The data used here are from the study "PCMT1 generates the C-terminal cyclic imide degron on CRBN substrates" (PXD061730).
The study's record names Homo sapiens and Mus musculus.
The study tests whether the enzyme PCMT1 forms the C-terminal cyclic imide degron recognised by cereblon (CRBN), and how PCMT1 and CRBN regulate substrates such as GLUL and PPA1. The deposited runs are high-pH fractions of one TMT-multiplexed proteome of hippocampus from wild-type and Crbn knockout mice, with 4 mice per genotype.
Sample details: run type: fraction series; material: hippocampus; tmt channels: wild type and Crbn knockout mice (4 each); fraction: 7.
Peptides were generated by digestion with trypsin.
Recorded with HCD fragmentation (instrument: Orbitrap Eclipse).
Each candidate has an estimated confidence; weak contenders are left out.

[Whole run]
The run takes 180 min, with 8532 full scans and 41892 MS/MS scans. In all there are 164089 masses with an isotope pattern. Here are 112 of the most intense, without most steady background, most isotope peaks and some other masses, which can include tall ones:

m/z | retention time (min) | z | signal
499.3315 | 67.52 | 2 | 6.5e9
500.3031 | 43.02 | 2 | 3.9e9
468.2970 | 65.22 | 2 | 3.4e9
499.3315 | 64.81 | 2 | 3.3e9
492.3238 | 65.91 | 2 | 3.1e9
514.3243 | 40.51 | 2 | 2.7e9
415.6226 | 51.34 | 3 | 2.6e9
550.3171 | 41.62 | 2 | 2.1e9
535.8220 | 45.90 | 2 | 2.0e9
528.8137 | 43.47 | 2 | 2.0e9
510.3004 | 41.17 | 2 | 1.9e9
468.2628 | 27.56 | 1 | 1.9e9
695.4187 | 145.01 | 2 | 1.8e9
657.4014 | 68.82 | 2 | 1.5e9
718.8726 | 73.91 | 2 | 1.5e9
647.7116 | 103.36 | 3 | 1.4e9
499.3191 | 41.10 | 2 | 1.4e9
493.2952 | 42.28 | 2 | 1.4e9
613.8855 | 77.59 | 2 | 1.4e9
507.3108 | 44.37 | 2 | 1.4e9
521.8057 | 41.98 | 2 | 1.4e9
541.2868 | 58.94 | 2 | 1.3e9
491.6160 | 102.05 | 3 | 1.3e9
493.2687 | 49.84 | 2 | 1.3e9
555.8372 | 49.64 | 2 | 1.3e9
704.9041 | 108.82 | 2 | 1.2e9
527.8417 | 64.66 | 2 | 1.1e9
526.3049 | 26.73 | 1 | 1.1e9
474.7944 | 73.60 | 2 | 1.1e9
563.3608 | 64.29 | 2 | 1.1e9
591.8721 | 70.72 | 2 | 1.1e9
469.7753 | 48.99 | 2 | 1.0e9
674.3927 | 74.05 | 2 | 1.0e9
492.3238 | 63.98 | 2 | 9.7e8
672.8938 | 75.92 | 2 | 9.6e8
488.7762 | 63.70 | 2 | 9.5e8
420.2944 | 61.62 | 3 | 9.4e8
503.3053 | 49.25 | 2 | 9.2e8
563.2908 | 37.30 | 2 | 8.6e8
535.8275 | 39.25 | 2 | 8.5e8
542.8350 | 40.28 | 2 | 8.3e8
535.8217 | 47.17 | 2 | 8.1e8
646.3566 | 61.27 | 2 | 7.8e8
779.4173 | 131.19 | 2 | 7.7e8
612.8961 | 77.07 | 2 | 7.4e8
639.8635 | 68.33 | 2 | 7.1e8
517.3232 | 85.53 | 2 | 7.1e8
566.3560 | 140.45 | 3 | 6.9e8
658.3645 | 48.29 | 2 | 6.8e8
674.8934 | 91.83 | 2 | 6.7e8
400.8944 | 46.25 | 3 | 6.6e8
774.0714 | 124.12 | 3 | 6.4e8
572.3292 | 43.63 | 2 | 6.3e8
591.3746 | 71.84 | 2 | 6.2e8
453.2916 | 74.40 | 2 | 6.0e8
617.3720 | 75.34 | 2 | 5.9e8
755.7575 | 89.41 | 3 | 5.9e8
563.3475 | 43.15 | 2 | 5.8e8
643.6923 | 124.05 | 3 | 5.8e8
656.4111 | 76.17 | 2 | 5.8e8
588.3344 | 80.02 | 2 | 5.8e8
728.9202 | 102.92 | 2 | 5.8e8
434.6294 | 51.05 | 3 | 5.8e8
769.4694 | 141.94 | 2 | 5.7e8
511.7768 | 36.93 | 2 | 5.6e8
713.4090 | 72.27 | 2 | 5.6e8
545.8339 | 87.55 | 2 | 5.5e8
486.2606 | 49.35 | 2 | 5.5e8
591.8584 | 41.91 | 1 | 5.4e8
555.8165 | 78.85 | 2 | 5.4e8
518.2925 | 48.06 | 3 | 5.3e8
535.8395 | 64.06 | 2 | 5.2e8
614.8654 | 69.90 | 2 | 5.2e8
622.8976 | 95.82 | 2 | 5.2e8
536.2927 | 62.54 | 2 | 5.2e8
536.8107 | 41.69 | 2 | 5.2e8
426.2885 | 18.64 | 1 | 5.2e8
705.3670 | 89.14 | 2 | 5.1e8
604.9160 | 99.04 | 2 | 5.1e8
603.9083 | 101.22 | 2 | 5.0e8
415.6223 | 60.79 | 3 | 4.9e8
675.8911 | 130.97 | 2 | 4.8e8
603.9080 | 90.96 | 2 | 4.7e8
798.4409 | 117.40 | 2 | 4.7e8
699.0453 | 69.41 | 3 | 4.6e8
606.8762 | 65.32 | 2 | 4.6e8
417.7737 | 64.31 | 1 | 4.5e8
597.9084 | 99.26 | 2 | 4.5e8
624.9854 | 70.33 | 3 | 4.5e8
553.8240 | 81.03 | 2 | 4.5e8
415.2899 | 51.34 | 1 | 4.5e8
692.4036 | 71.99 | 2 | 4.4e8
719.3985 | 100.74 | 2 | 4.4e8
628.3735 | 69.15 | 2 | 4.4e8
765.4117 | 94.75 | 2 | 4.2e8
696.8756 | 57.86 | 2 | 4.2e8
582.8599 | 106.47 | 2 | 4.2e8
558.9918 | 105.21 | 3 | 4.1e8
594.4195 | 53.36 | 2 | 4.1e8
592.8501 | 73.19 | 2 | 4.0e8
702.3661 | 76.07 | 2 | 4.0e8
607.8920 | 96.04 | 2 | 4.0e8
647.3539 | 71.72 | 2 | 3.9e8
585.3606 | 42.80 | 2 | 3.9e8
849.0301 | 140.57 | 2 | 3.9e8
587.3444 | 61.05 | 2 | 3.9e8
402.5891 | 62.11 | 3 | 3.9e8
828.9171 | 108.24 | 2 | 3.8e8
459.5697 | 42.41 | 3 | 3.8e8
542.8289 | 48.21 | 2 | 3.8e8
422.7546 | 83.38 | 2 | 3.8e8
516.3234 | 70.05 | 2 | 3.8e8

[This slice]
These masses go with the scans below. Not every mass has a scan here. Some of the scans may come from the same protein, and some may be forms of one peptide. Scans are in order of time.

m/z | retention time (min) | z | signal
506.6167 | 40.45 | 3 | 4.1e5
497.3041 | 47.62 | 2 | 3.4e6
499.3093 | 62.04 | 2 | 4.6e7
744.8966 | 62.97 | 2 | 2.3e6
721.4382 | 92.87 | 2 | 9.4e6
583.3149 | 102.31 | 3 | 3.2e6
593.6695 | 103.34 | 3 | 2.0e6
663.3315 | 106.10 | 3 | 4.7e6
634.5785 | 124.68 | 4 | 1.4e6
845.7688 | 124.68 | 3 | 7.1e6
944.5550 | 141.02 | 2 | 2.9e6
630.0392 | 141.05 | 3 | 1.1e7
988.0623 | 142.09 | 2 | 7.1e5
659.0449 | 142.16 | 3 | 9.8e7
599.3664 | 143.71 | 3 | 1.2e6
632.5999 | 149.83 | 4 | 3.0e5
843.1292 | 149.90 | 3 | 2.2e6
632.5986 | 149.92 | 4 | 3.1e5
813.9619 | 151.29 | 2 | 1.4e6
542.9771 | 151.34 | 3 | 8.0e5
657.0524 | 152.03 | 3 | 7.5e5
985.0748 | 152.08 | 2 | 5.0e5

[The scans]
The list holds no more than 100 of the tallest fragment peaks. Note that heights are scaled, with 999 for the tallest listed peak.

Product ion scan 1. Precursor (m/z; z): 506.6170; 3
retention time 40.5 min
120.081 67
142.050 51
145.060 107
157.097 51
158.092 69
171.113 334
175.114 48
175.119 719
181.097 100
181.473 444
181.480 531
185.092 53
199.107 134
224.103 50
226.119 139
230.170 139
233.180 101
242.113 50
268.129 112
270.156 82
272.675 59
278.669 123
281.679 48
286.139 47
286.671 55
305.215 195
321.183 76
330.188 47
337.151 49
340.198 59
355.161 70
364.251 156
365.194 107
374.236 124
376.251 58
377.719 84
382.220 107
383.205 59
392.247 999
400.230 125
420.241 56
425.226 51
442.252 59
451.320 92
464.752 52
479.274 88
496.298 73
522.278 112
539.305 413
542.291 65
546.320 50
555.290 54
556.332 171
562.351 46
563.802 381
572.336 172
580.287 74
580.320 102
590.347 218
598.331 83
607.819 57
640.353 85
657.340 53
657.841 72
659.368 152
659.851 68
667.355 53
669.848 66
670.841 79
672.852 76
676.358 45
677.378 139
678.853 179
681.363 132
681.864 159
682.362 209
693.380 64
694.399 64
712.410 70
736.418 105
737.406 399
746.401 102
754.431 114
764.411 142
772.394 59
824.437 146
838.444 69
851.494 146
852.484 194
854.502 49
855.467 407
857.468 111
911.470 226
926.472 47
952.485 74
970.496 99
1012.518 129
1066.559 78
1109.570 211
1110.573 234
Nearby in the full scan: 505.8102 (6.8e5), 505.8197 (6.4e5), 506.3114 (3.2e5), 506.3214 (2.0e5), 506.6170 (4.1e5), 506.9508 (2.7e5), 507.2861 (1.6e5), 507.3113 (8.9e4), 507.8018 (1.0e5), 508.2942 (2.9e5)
Annotated peaks:
175.119 y1
556.332 y4
278.669 y4++
754.431 y6
377.719 y6++
464.752 y8++
563.802 y10++
392.247 b1
590.347 b3
677.378 b4
764.411 b5
158.092 y1-NH3
442.252 y3-NH3
539.305 y4-NH3
270.156 y4-NH3++
640.353 y5-NH3
736.418 y6-H2O
737.406 y6-NH3
824.437 y7-NH3
911.470 y8-NH3
1012.518 y9-NH3
1109.570 y10-NH3
555.290 y10-NH3++
572.336 b3-H2O
659.368 b4-H2O
746.401 b5-H2O
364.251 a1
562.351 a3
157.097 internal SP-CO
171.113 internal PT-CO
181.097 internal PT-H2O
185.092 internal SP
199.107 internal PT
226.119 internal PQ
268.129 internal PTS-H2O
286.139 internal PTS
382.220 internal PQR
580.320 internal PTPQR
305.215 tag ion
1110.573 y10-NH3 isotope
Leading candidate: [TMTpro]-SPTSSPTPQRR, probability 99%

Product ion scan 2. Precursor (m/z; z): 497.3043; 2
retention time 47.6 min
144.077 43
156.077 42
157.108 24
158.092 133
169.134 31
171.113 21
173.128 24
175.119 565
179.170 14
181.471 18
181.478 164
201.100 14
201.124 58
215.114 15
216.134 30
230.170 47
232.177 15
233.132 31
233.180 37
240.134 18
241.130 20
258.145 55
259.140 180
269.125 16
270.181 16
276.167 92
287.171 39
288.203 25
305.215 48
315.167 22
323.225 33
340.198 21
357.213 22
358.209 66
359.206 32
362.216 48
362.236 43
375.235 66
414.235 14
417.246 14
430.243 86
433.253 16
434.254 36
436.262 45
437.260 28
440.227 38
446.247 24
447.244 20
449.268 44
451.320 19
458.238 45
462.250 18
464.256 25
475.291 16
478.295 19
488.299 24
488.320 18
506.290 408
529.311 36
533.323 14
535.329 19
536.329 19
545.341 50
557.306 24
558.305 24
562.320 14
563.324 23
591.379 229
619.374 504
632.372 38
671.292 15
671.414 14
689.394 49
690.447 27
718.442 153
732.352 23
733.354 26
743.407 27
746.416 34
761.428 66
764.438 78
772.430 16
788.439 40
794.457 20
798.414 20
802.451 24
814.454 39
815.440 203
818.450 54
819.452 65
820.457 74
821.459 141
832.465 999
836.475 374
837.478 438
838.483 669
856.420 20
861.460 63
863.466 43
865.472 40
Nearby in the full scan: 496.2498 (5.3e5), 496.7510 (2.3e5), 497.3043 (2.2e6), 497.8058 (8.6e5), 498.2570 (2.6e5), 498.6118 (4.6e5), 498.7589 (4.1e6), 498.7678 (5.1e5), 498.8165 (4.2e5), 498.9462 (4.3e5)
Annotated peaks:
175.119 y1
276.167 y2
375.235 y3
488.320 y4
545.341 y5
632.372 y6
362.236 b1
449.268 b2
506.290 b3
619.374 b4
718.442 b5
157.108 y1-H2O
158.092 y1-NH3
259.140 y2-NH3
358.209 y3-NH3
478.295 a3
591.379 a4
690.447 a5
488.299 precursor-H2O++
240.134 internal SGI-H2O
258.145 internal SGI
270.181 internal GIV
357.213 internal SGIV
305.215 tag ion
Leading candidate: [TMTpro]-GSGIVTR, probability 95%

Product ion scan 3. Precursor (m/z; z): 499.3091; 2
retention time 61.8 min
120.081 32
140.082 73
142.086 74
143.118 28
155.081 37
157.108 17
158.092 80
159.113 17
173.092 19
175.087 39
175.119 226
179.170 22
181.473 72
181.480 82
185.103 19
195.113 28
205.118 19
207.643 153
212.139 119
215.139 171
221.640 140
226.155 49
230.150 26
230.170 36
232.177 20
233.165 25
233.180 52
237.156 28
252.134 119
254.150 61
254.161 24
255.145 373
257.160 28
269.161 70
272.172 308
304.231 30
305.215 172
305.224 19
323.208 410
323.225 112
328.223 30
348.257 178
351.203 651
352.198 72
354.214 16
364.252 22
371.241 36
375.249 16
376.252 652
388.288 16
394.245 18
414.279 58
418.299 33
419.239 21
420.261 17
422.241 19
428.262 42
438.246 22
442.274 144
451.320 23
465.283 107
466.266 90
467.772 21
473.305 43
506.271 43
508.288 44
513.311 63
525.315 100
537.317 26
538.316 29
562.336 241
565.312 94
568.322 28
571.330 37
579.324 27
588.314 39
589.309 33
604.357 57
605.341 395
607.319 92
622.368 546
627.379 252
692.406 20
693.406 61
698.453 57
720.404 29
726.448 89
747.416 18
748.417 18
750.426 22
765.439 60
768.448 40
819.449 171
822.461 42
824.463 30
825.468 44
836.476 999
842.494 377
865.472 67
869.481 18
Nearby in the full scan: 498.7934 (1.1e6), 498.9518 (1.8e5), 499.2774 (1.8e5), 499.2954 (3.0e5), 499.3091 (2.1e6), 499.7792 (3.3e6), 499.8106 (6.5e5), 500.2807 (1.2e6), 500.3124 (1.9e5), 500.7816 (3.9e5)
Annotated peaks:
175.119 y1
272.172 y2
371.241 y3
428.262 y4
525.315 y5
622.368 y6
376.252 b1
473.305 b2
627.379 b4
726.448 b5
157.108 y1-H2O
158.092 y1-NH3
254.161 y2-H2O
255.145 y2-NH3
354.214 y3-NH3
508.288 y5-NH3
605.341 y6-NH3
348.257 a1
698.453 a5
252.134 internal PPG
254.150 internal PGV
351.203 internal PPGV
305.215 tag ion
Leading candidate: [TMTpro]-APPGVPR, probability 99%

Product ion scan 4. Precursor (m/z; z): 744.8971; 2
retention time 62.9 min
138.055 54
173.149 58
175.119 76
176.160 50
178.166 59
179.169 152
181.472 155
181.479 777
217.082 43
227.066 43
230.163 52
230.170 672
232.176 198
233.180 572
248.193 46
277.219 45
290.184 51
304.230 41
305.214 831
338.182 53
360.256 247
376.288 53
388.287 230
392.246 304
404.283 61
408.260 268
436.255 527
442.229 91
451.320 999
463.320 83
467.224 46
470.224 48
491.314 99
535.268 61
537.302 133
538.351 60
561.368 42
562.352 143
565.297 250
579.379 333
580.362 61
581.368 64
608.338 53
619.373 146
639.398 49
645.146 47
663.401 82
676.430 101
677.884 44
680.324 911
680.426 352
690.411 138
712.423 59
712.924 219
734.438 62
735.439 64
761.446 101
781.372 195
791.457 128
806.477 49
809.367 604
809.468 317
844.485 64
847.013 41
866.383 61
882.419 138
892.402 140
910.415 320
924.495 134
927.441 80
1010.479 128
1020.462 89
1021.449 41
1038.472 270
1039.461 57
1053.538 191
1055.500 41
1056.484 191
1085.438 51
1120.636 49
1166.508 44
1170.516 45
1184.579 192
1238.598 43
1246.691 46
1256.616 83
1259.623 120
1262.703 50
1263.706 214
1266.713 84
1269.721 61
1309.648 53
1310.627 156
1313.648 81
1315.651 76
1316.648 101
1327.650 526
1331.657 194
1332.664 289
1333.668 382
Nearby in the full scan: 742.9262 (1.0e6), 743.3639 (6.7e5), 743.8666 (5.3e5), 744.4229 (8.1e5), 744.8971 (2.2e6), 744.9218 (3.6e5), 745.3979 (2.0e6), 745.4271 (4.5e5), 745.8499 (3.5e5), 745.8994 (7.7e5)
Annotated peaks:
451.320 y1
579.379 y2
680.426 y3
809.468 y4
924.495 y5
1053.538 y6
436.255 b1
565.297 b2
680.324 b3
809.367 b4
910.415 b5
1038.472 b6
561.368 y2-H2O
562.352 y2-NH3
663.401 y3-NH3
791.457 y4-H2O
892.402 b5-H2O
1020.462 b6-H2O
1021.449 b6-NH3
408.260 a1
537.302 a2
781.372 a4
882.419 a5
1010.479 a6
305.214 tag ion
Leading candidate: [TMTpro]-MEDETQK[TMTpro], probability 99%

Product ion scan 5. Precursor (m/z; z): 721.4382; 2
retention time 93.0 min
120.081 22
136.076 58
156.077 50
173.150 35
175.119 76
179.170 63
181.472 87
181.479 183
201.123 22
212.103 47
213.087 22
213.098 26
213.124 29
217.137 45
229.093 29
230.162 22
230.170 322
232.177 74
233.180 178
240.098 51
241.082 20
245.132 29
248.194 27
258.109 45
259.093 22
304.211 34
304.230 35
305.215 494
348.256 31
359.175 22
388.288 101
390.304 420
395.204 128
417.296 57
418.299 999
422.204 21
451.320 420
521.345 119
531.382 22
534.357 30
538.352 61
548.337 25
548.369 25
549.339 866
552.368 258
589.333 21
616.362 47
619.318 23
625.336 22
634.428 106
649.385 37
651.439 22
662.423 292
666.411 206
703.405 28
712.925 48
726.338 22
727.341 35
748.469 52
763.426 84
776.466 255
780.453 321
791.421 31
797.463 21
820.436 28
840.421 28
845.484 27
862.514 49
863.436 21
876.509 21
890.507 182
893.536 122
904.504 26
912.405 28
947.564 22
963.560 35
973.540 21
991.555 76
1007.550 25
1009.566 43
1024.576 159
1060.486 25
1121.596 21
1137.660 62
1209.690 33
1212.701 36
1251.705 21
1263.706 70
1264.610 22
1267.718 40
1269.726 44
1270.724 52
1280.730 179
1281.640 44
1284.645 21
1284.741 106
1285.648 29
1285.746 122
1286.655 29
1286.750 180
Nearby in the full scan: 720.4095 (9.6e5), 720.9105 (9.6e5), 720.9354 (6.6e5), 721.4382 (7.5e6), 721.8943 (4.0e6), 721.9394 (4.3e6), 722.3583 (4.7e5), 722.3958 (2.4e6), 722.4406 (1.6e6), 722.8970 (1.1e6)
Annotated peaks:
451.320 y1
552.368 y2
666.411 y3
780.453 y4
893.536 y5
1024.576 y6
418.299 b1
549.339 b2
662.423 b3
776.466 b4
890.507 b5
991.555 b6
534.357 y2-H2O
649.385 y3-NH3
763.426 y4-NH3
876.509 y5-NH3
1007.550 y6-NH3
973.540 b6-H2O
390.304 a1
521.345 a2
634.428 a3
748.469 a4
862.514 a5
963.560 a6
712.925 precursor-NH3++
217.137 internal MI-CO
229.093 internal NN
245.132 internal MI
359.175 internal MIN
305.215 tag ion
Leading candidate: [TMTpro]-LMINNTK[TMTpro], probability 99%

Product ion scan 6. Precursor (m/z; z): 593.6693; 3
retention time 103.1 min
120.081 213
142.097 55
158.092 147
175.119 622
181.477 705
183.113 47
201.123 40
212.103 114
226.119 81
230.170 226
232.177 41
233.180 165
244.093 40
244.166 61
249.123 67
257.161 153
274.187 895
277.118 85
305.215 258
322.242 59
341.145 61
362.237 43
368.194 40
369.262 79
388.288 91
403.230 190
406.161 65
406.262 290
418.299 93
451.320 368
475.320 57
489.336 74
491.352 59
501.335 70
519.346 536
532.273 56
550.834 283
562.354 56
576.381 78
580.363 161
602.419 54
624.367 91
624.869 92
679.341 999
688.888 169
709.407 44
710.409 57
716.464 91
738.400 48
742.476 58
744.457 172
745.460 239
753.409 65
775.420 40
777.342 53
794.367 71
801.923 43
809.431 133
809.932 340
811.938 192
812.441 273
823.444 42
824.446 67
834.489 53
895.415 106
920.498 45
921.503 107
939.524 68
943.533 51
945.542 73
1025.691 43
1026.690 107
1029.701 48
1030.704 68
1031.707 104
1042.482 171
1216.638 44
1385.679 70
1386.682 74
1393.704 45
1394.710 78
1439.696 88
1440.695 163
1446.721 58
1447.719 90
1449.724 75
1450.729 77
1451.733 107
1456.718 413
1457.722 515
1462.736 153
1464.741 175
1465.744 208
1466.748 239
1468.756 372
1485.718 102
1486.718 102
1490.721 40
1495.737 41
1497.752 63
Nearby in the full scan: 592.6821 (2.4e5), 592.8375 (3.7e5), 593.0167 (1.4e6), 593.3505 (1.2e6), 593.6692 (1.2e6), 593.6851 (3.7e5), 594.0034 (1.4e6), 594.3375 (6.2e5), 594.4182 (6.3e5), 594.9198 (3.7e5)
Annotated peaks:
175.119 y1
274.187 y2
403.230 y3
532.273 y4
679.341 y5
794.367 y6
895.415 y7
1042.482 y8
369.262 b1++
550.834 b4++
624.367 b5++
688.888 b6++
753.409 b7++
158.092 y1-NH3
257.161 y2-NH3
777.342 y6-NH3
406.161 internal FEE
120.081 Imm-F
305.215 tag ion
624.869 b5++ isotope
Leading candidate: [TMTpro]-K[TMTpro]FTDFEEVR, probability 99%

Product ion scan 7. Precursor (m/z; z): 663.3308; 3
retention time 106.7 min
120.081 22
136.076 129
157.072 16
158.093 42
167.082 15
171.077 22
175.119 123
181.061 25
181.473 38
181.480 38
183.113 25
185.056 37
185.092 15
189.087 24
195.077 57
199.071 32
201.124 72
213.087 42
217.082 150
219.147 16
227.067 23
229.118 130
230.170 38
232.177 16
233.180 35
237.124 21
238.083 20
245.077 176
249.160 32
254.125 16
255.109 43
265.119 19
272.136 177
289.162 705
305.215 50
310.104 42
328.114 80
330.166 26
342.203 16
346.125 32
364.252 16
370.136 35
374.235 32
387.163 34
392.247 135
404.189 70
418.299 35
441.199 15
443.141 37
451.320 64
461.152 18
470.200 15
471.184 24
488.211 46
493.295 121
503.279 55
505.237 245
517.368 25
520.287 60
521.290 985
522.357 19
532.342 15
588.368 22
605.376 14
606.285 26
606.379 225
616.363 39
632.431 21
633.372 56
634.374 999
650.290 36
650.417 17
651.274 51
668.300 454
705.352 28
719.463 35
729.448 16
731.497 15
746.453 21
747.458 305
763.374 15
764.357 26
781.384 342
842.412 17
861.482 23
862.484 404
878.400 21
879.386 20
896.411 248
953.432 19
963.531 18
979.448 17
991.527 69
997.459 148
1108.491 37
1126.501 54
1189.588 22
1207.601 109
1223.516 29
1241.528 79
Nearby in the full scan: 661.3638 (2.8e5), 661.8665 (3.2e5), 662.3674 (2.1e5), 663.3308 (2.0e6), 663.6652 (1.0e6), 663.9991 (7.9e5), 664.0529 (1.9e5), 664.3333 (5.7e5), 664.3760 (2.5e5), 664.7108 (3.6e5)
Annotated peaks:
175.119 y1
289.162 y2
404.189 y3
505.237 y4
668.300 y5
781.384 y6
896.411 y7
997.459 y8
1126.501 y9
1241.528 y10
392.247 b1
521.290 b2
634.374 b3
747.458 b4
862.484 b5
991.527 b6
1207.601 b8
158.093 y1-NH3
272.136 y2-NH3
387.163 y3-NH3
488.211 y4-NH3
650.290 y5-H2O
651.274 y5-NH3
763.374 y6-H2O
764.357 y6-NH3
878.400 y7-H2O
879.386 y7-NH3
979.448 y8-H2O
1108.491 y9-H2O
1223.516 y10-H2O
503.279 b2-H2O
616.363 b3-H2O
729.448 b4-H2O
1189.588 b8-H2O
364.252 a1
493.295 a2
606.379 a3
719.463 a4
963.531 a6
189.087 internal TD-CO
199.071 internal TD-H2O
201.124 internal LD-CO
217.082 internal TD
227.067 internal DE-H2O
229.118 internal LD
237.124 internal YT-CO
245.077 internal DE
265.119 internal YT
328.114 internal DET-H2O
330.166 internal TDL
342.203 internal ILD
346.125 internal DET
461.152 internal DETD
136.076 Imm-Y
305.215 tag ion
Leading candidate: [TMTpro]-SEILDETDLYTDNR, probability 99%

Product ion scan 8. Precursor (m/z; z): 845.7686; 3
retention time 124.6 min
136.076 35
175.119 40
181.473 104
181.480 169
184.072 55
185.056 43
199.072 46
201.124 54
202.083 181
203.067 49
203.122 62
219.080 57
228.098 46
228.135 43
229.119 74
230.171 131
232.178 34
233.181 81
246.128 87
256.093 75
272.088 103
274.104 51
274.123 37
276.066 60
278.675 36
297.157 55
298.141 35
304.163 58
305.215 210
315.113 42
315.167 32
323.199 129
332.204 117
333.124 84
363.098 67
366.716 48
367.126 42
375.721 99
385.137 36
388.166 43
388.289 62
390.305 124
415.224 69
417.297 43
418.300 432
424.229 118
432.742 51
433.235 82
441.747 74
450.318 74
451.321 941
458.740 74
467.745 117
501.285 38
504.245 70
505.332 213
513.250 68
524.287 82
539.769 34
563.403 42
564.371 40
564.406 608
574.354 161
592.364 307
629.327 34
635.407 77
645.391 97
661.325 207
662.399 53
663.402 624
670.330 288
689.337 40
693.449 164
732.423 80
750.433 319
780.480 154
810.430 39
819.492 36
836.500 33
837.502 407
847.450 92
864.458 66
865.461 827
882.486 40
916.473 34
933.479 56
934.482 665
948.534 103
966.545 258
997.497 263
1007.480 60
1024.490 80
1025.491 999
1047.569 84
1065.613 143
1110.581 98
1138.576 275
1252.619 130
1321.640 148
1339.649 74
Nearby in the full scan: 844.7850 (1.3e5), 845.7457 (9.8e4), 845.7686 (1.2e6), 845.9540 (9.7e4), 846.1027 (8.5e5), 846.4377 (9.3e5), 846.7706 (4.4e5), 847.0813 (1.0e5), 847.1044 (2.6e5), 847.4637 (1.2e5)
Annotated peaks:
451.321 y1
564.406 y2
693.449 y3
780.480 y4
837.502 y5
966.545 y6
1065.613 y7
418.300 b1
505.332 b2
592.364 b3
663.402 b4
750.433 b5
865.461 b6
1025.491 b7
1138.576 b8
1252.619 b9
1339.649 b10
819.492 y5-H2O
948.534 y6-H2O
574.354 b3-H2O
645.391 b4-H2O
732.423 b5-H2O
847.450 b6-H2O
1007.480 b7-H2O
1321.640 b10-H2O
390.305 a1
564.371 a3
635.407 a4
997.497 a7
1110.581 a8
184.072 internal NS-H2O
185.056 internal SD-H2O
201.124 internal VE-CO
202.083 internal NS
203.067 internal SD
219.080 internal SM
228.135 internal IN
229.119 internal VE
246.128 internal C[Carbamidomethyl]I-CO
256.093 internal ASD-H2O
274.104 internal ASD
274.123 internal C[Carbamidomethyl]I
276.066 internal DC[Carbamidomethyl]
297.157 internal INS-H2O
315.113 internal NSM-H2O
315.167 internal INS
333.124 internal NSM
363.098 internal SDC[Carbamidomethyl]
388.166 internal C[Carbamidomethyl]IN
305.215 tag ion
Leading candidate: [TMTpro]-ISSASDC[Carbamidomethyl]INSMVEGSELK[TMTpro], probability 99%

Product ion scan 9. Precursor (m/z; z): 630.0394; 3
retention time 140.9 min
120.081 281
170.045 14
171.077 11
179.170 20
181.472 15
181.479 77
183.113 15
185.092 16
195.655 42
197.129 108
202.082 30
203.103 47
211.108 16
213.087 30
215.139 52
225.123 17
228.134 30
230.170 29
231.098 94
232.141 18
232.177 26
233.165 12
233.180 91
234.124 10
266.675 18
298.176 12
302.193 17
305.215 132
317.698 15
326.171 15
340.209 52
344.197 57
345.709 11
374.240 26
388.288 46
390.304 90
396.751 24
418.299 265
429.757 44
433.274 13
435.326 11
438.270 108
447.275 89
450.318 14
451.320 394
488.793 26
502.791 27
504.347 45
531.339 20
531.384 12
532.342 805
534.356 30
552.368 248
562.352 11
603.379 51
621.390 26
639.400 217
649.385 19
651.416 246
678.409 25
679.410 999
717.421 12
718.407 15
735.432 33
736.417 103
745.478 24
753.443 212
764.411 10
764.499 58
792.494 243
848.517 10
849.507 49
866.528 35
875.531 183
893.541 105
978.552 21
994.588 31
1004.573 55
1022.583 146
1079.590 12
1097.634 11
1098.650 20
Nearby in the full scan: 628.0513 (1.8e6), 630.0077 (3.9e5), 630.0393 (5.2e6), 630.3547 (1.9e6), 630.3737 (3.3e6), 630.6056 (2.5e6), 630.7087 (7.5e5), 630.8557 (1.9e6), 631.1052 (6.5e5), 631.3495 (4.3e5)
Annotated peaks:
451.320 y1
552.368 y2
639.400 y3
753.443 y4
866.528 y5
418.299 b1
532.342 b2
679.410 b3
792.494 b4
893.541 b5
1022.583 b6
534.356 y2-H2O
621.390 y3-H2O
735.432 y4-H2O
736.417 y4-NH3
848.517 y5-H2O
849.507 y5-NH3
978.552 y6-NH3
1079.590 y7-NH3
875.531 b5-H2O
1004.573 b6-H2O
390.304 a1
504.347 a2
651.416 a3
764.499 a4
994.588 a6
197.129 internal LT-H2O
202.082 internal NS
203.103 internal TE-CO
213.087 internal TE-H2O
215.139 internal LT
228.134 internal LN
231.098 internal TE
120.081 Imm-F
305.215 tag ion
Leading candidate: [TMTpro]-INFLTELNSTK[TMTpro], probability 99%

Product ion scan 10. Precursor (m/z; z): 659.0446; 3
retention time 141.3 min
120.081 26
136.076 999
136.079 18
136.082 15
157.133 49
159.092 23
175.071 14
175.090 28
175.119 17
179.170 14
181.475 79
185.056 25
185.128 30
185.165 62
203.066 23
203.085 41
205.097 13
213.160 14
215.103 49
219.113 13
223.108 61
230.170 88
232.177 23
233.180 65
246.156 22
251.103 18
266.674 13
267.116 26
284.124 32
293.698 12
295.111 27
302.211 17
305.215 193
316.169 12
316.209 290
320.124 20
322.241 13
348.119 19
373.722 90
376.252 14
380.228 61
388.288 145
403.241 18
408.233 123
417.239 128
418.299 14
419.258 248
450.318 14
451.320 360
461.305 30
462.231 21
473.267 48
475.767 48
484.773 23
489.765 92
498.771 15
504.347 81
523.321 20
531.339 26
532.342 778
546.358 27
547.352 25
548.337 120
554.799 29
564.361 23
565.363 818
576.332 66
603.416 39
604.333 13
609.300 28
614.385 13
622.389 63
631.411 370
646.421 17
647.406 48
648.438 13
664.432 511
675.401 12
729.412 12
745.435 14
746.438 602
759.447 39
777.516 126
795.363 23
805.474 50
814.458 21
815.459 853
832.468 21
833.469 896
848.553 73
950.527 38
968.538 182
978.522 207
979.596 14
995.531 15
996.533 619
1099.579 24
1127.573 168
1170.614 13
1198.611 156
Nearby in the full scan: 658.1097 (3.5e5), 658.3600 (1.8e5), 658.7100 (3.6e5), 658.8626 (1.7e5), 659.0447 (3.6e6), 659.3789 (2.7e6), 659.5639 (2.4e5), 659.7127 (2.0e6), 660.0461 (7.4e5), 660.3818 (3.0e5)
Annotated peaks:
451.320 y1
565.363 y2
664.432 y3
777.516 y4
848.553 y5
979.596 y6
419.258 b1
532.342 b2
631.411 b3
746.438 b4
833.469 b5
996.533 b6
1127.573 b7
1198.611 b8
547.352 y2-H2O
548.337 y2-NH3
646.421 y3-H2O
647.406 y3-NH3
614.385 b3-NH3
729.412 b4-NH3
815.459 b5-H2O
978.522 b6-H2O
504.347 a2
603.416 a3
805.474 a5
968.538 a6
1099.579 a7
1170.614 a8
157.133 internal AI-CO
175.071 internal DS-CO
175.090 internal MA-CO
185.056 internal DS-H2O
185.128 internal AI
185.165 internal LV-CO
203.066 internal DS
203.085 internal MA
213.160 internal LV
215.103 internal VD
223.108 internal SY-CO
251.103 internal SY
267.116 internal YM-CO
295.111 internal YM
316.169 internal MAI
136.076 Imm-Y
305.215 tag ion
Leading candidate: [TMTpro]-NLVDSYMAIVNK[TMTpro], probability 99%

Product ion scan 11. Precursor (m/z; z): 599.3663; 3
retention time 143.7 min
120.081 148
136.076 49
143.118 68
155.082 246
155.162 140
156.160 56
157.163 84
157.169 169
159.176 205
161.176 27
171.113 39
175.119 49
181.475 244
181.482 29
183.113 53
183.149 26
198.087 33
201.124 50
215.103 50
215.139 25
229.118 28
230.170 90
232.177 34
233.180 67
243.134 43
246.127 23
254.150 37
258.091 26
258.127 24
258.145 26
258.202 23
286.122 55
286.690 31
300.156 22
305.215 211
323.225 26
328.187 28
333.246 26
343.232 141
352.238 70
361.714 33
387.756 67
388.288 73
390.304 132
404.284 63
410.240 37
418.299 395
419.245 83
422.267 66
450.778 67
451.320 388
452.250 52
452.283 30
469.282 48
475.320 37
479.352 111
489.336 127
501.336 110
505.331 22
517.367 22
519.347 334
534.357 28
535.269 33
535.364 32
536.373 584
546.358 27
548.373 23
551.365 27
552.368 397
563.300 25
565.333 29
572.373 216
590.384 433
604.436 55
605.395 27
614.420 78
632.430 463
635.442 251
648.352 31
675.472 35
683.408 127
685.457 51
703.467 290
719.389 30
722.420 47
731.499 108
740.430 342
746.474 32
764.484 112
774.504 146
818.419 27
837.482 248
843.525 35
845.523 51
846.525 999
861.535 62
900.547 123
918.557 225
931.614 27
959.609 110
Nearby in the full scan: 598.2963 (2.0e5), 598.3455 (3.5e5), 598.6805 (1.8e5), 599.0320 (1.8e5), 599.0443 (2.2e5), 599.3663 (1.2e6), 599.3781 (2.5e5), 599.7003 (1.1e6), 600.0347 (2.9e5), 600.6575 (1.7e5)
Annotated peaks:
451.320 y1
552.368 y2
683.408 y3
740.430 y4
837.482 y5
419.245 y5++
418.299 b1
519.347 b2
632.430 b3
731.499 b4
846.525 b5
959.609 b6
534.357 y2-H2O
722.420 y4-H2O
361.714 y4-H2O++
410.240 y5-H2O++
501.336 b2-H2O
614.420 b3-H2O
390.304 a1
604.436 a3
931.614 a6
155.082 internal PG
201.124 internal DL-CO
215.103 internal VD
215.139 internal TL
229.118 internal DL
286.122 internal PGM
328.187 internal LVD
305.215 tag ion
Leading candidate: [TMTpro]-LTLVDLPGMTK[TMTpro], probability 99%

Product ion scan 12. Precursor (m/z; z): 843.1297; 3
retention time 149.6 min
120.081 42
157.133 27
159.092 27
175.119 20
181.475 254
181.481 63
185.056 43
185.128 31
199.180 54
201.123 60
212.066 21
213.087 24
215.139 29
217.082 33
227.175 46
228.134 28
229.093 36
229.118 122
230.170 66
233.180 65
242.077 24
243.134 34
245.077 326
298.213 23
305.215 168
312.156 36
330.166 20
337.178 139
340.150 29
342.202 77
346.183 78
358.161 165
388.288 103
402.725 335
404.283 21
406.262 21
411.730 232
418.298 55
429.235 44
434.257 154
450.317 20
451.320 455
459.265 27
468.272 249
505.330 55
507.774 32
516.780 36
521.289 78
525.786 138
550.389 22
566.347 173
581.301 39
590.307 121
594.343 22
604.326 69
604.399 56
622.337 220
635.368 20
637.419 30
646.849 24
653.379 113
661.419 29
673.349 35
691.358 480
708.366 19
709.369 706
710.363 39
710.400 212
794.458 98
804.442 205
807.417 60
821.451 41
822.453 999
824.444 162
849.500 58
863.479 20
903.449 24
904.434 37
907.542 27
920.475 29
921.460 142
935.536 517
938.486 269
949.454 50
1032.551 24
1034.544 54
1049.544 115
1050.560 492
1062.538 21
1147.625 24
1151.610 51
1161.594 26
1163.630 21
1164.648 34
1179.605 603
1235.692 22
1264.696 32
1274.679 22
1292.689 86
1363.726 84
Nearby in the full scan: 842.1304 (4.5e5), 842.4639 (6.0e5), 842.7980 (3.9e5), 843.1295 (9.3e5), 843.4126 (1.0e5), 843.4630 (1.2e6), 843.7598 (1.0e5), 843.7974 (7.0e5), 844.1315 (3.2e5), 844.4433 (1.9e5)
Annotated peaks:
451.320 y1
566.347 y2
653.379 y3
710.400 y4
824.444 y5
938.486 y6
1164.648 y8
1235.692 y9
434.257 b1
521.289 b2
622.337 b3
709.369 b4
822.453 b5
935.536 b6
1050.560 b7
1179.605 b8
1292.689 b9
1363.726 b10
635.368 y3-H2O
807.417 y5-NH3
920.475 y6-H2O
921.460 y6-NH3
1034.544 y7-NH3
1147.625 y8-NH3
604.326 b3-H2O
691.358 b4-H2O
804.442 b5-H2O
1032.551 b7-H2O
1161.594 b8-H2O
1274.679 b9-H2O
406.262 a1
594.343 a3
794.458 a5
907.542 a6
1151.610 a8
1264.696 a9
157.133 internal LA-CO
185.128 internal LA
199.180 internal LL-CO
201.123 internal SL
215.139 internal EL-CO
217.082 internal DE-CO
227.175 internal LL
228.134 internal IN
229.093 internal NN
229.118 internal LD
243.134 internal EL
245.077 internal DE
298.213 internal LAL
340.150 internal LDE-H2O
342.202 internal LLD
358.161 internal LDE
429.235 internal SLLD
305.215 tag ion
Leading candidate: [TMTpro]-ESTSLLDELALINNGSDK[TMTpro], probability 99%
Probable co-eluting peptide: [TMTpro]-ISVGSDADLVIWDPDSVK[TMTpro]/3 at m/z 842.13, with b2 505.330, y2 550.389, b3 604.399, y3 637.419, b4 661.419, y5 849.500, b6 863.479, b8 1049.544

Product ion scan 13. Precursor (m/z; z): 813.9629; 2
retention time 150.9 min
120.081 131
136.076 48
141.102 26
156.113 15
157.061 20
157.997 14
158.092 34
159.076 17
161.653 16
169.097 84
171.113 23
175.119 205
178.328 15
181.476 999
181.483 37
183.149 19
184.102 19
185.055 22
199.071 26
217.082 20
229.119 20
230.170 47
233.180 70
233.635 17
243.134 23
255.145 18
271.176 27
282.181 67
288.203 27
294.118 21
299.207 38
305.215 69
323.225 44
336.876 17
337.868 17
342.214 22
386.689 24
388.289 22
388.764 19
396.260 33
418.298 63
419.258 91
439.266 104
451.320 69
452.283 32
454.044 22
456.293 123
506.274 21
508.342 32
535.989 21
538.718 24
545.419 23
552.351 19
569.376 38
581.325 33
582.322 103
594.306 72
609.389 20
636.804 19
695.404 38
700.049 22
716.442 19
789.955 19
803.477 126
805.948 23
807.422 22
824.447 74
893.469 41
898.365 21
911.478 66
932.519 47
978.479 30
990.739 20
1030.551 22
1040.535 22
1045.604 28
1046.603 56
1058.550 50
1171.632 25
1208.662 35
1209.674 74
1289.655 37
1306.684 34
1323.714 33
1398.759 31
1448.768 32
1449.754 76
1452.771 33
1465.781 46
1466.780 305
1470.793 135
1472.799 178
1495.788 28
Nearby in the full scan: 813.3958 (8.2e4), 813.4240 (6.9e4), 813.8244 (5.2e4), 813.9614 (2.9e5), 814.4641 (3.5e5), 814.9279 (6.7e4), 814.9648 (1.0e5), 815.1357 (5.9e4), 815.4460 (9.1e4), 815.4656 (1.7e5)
Annotated peaks:
175.119 y1
288.203 y2
456.293 y4
569.376 y5
716.442 y6
803.477 y7
932.519 y8
1045.604 y9
1208.662 y10
419.258 b1
582.322 b2
695.404 b3
824.447 b4
911.478 b5
1058.550 b6
1171.632 b7
158.092 y1-NH3
271.176 y2-NH3
342.214 y3-NH3
439.266 y4-NH3
552.351 y5-NH3
807.422 b4-NH3
893.469 b5-H2O
1040.535 b6-H2O
1030.551 a6
282.181 internal LPA
120.081 Imm-F
136.076 Imm-Y
305.215 tag ion
Leading candidate: [TMTpro]-NYIESFLPALR, probability 99%

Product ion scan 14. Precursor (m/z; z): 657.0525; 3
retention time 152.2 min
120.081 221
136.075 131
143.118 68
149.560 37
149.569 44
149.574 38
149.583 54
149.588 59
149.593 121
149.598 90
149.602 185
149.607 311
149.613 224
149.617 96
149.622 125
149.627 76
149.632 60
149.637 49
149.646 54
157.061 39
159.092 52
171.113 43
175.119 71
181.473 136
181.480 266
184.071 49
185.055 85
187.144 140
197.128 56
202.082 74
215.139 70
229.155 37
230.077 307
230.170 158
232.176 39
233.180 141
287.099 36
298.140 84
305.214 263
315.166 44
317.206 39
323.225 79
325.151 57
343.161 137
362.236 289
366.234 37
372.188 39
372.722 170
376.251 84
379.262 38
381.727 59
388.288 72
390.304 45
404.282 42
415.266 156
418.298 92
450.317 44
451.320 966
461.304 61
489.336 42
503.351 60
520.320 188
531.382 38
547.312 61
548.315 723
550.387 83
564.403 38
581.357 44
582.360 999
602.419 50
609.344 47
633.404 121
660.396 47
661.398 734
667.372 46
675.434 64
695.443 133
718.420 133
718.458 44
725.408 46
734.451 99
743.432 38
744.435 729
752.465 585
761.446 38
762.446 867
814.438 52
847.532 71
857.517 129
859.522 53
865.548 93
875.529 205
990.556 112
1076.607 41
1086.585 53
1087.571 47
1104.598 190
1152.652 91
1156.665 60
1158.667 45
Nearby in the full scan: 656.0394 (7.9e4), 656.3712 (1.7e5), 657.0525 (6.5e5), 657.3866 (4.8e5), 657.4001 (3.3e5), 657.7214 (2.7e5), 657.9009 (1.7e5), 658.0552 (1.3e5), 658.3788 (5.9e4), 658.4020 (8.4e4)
Annotated peaks:
451.320 y1
582.360 y2
695.443 y3
752.465 y4
865.548 y5
362.236 b1
548.315 b2
661.398 b3
762.446 b4
875.529 b5
990.556 b6
1104.598 b7
734.451 y4-H2O
744.435 b4-H2O
857.517 b5-H2O
1086.585 b7-H2O
1087.571 b7-NH3
520.320 a2
633.404 a3
847.532 a5
1076.607 a7
143.118 internal IG-CO
171.113 internal IG
187.144 internal LT-CO
197.128 internal LT-H2O
202.082 internal N[Deamidated]N-CO
215.139 internal LT
230.077 internal N[Deamidated]N
343.161 internal IN[Deamidated]N
159.092 Imm-W
305.214 tag ion
Leading candidate: [TMTpro]-GWLTIN[Deamidated]NIGIMK[TMTpro], probability 95%; or [TMTpro]-GWLTINN[Deamidated]IGIMK[TMTpro], probability 5%
Positional isomers that this scan does not fully resolve.

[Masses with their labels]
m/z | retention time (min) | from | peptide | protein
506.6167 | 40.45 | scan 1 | [TMTpro]-SPTSSPTPQRR | Dnm1
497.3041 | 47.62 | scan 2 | [TMTpro]-GSGIVTR | Dnm1 (or a close relative)
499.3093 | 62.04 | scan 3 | [TMTpro]-APPGVPR | a variant or close relative of Dnm1
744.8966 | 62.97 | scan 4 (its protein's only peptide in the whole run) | [TMTpro]-MEDETQK[TMTpro] | Pitpnb (rests on one peptide)
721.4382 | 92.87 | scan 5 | [TMTpro]-LMINNTK[TMTpro] | Dnm1 (or a close relative)
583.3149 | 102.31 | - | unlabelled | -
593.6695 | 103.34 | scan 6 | [TMTpro]-K[TMTpro]FTDFEEVR | Dnm1
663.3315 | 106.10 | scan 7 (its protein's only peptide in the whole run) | [TMTpro]-SEILDETDLYTDNR | Cnnm1 (or a close relative) (rests on one peptide)
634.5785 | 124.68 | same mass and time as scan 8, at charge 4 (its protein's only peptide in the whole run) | [TMTpro]-ISSASDC[Carbamidomethyl]INSMVEGSELK[TMTpro] | Plcl2 (rests on one peptide)
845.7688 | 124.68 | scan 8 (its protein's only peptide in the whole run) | [TMTpro]-ISSASDC[Carbamidomethyl]INSMVEGSELK[TMTpro] | Plcl2 (rests on one peptide)
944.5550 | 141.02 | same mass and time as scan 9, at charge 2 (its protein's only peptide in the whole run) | [TMTpro]-INFLTELNSTK[TMTpro] | Grid2ip (rests on one peptide)
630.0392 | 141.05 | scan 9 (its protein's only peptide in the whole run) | [TMTpro]-INFLTELNSTK[TMTpro] | Grid2ip (rests on one peptide)
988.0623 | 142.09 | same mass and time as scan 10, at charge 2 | [TMTpro]-NLVDSYMAIVNK[TMTpro] | Dnm1 (or a close relative)
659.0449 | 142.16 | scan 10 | [TMTpro]-NLVDSYMAIVNK[TMTpro] | Dnm1 (or a close relative)
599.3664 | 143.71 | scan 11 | [TMTpro]-LTLVDLPGMTK[TMTpro] | Dnm1 (or a close relative)
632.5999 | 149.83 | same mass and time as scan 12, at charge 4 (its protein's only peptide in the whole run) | [TMTpro]-ESTSLLDELALINNGSDK[TMTpro] | Sestd1 (rests on one peptide)
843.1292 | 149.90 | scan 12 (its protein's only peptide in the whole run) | [TMTpro]-ESTSLLDELALINNGSDK[TMTpro] | Sestd1 (rests on one peptide)
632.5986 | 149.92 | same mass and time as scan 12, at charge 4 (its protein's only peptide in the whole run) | [TMTpro]-ESTSLLDELALINNGSDK[TMTpro] | Sestd1 (rests on one peptide)
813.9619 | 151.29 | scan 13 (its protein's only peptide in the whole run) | [TMTpro]-NYIESFLPALR | Eefsec (rests on one peptide)
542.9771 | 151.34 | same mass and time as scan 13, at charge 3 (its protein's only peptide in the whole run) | [TMTpro]-NYIESFLPALR | Eefsec (rests on one peptide)
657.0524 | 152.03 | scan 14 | [TMTpro]-GWLTIN[Deamidated]NIGIMK[TMTpro] (site uncertain) | Dnm1
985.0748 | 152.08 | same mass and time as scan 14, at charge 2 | [TMTpro]-GWLTIN[Deamidated]NIGIMK[TMTpro] (site uncertain) | Dnm1

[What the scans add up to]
- Scans 1, 2, 3, 5, 6, 10, 11 and 14: 8 peptides of Dynamin-1 (Dnm1, P39053) or of its close relatives.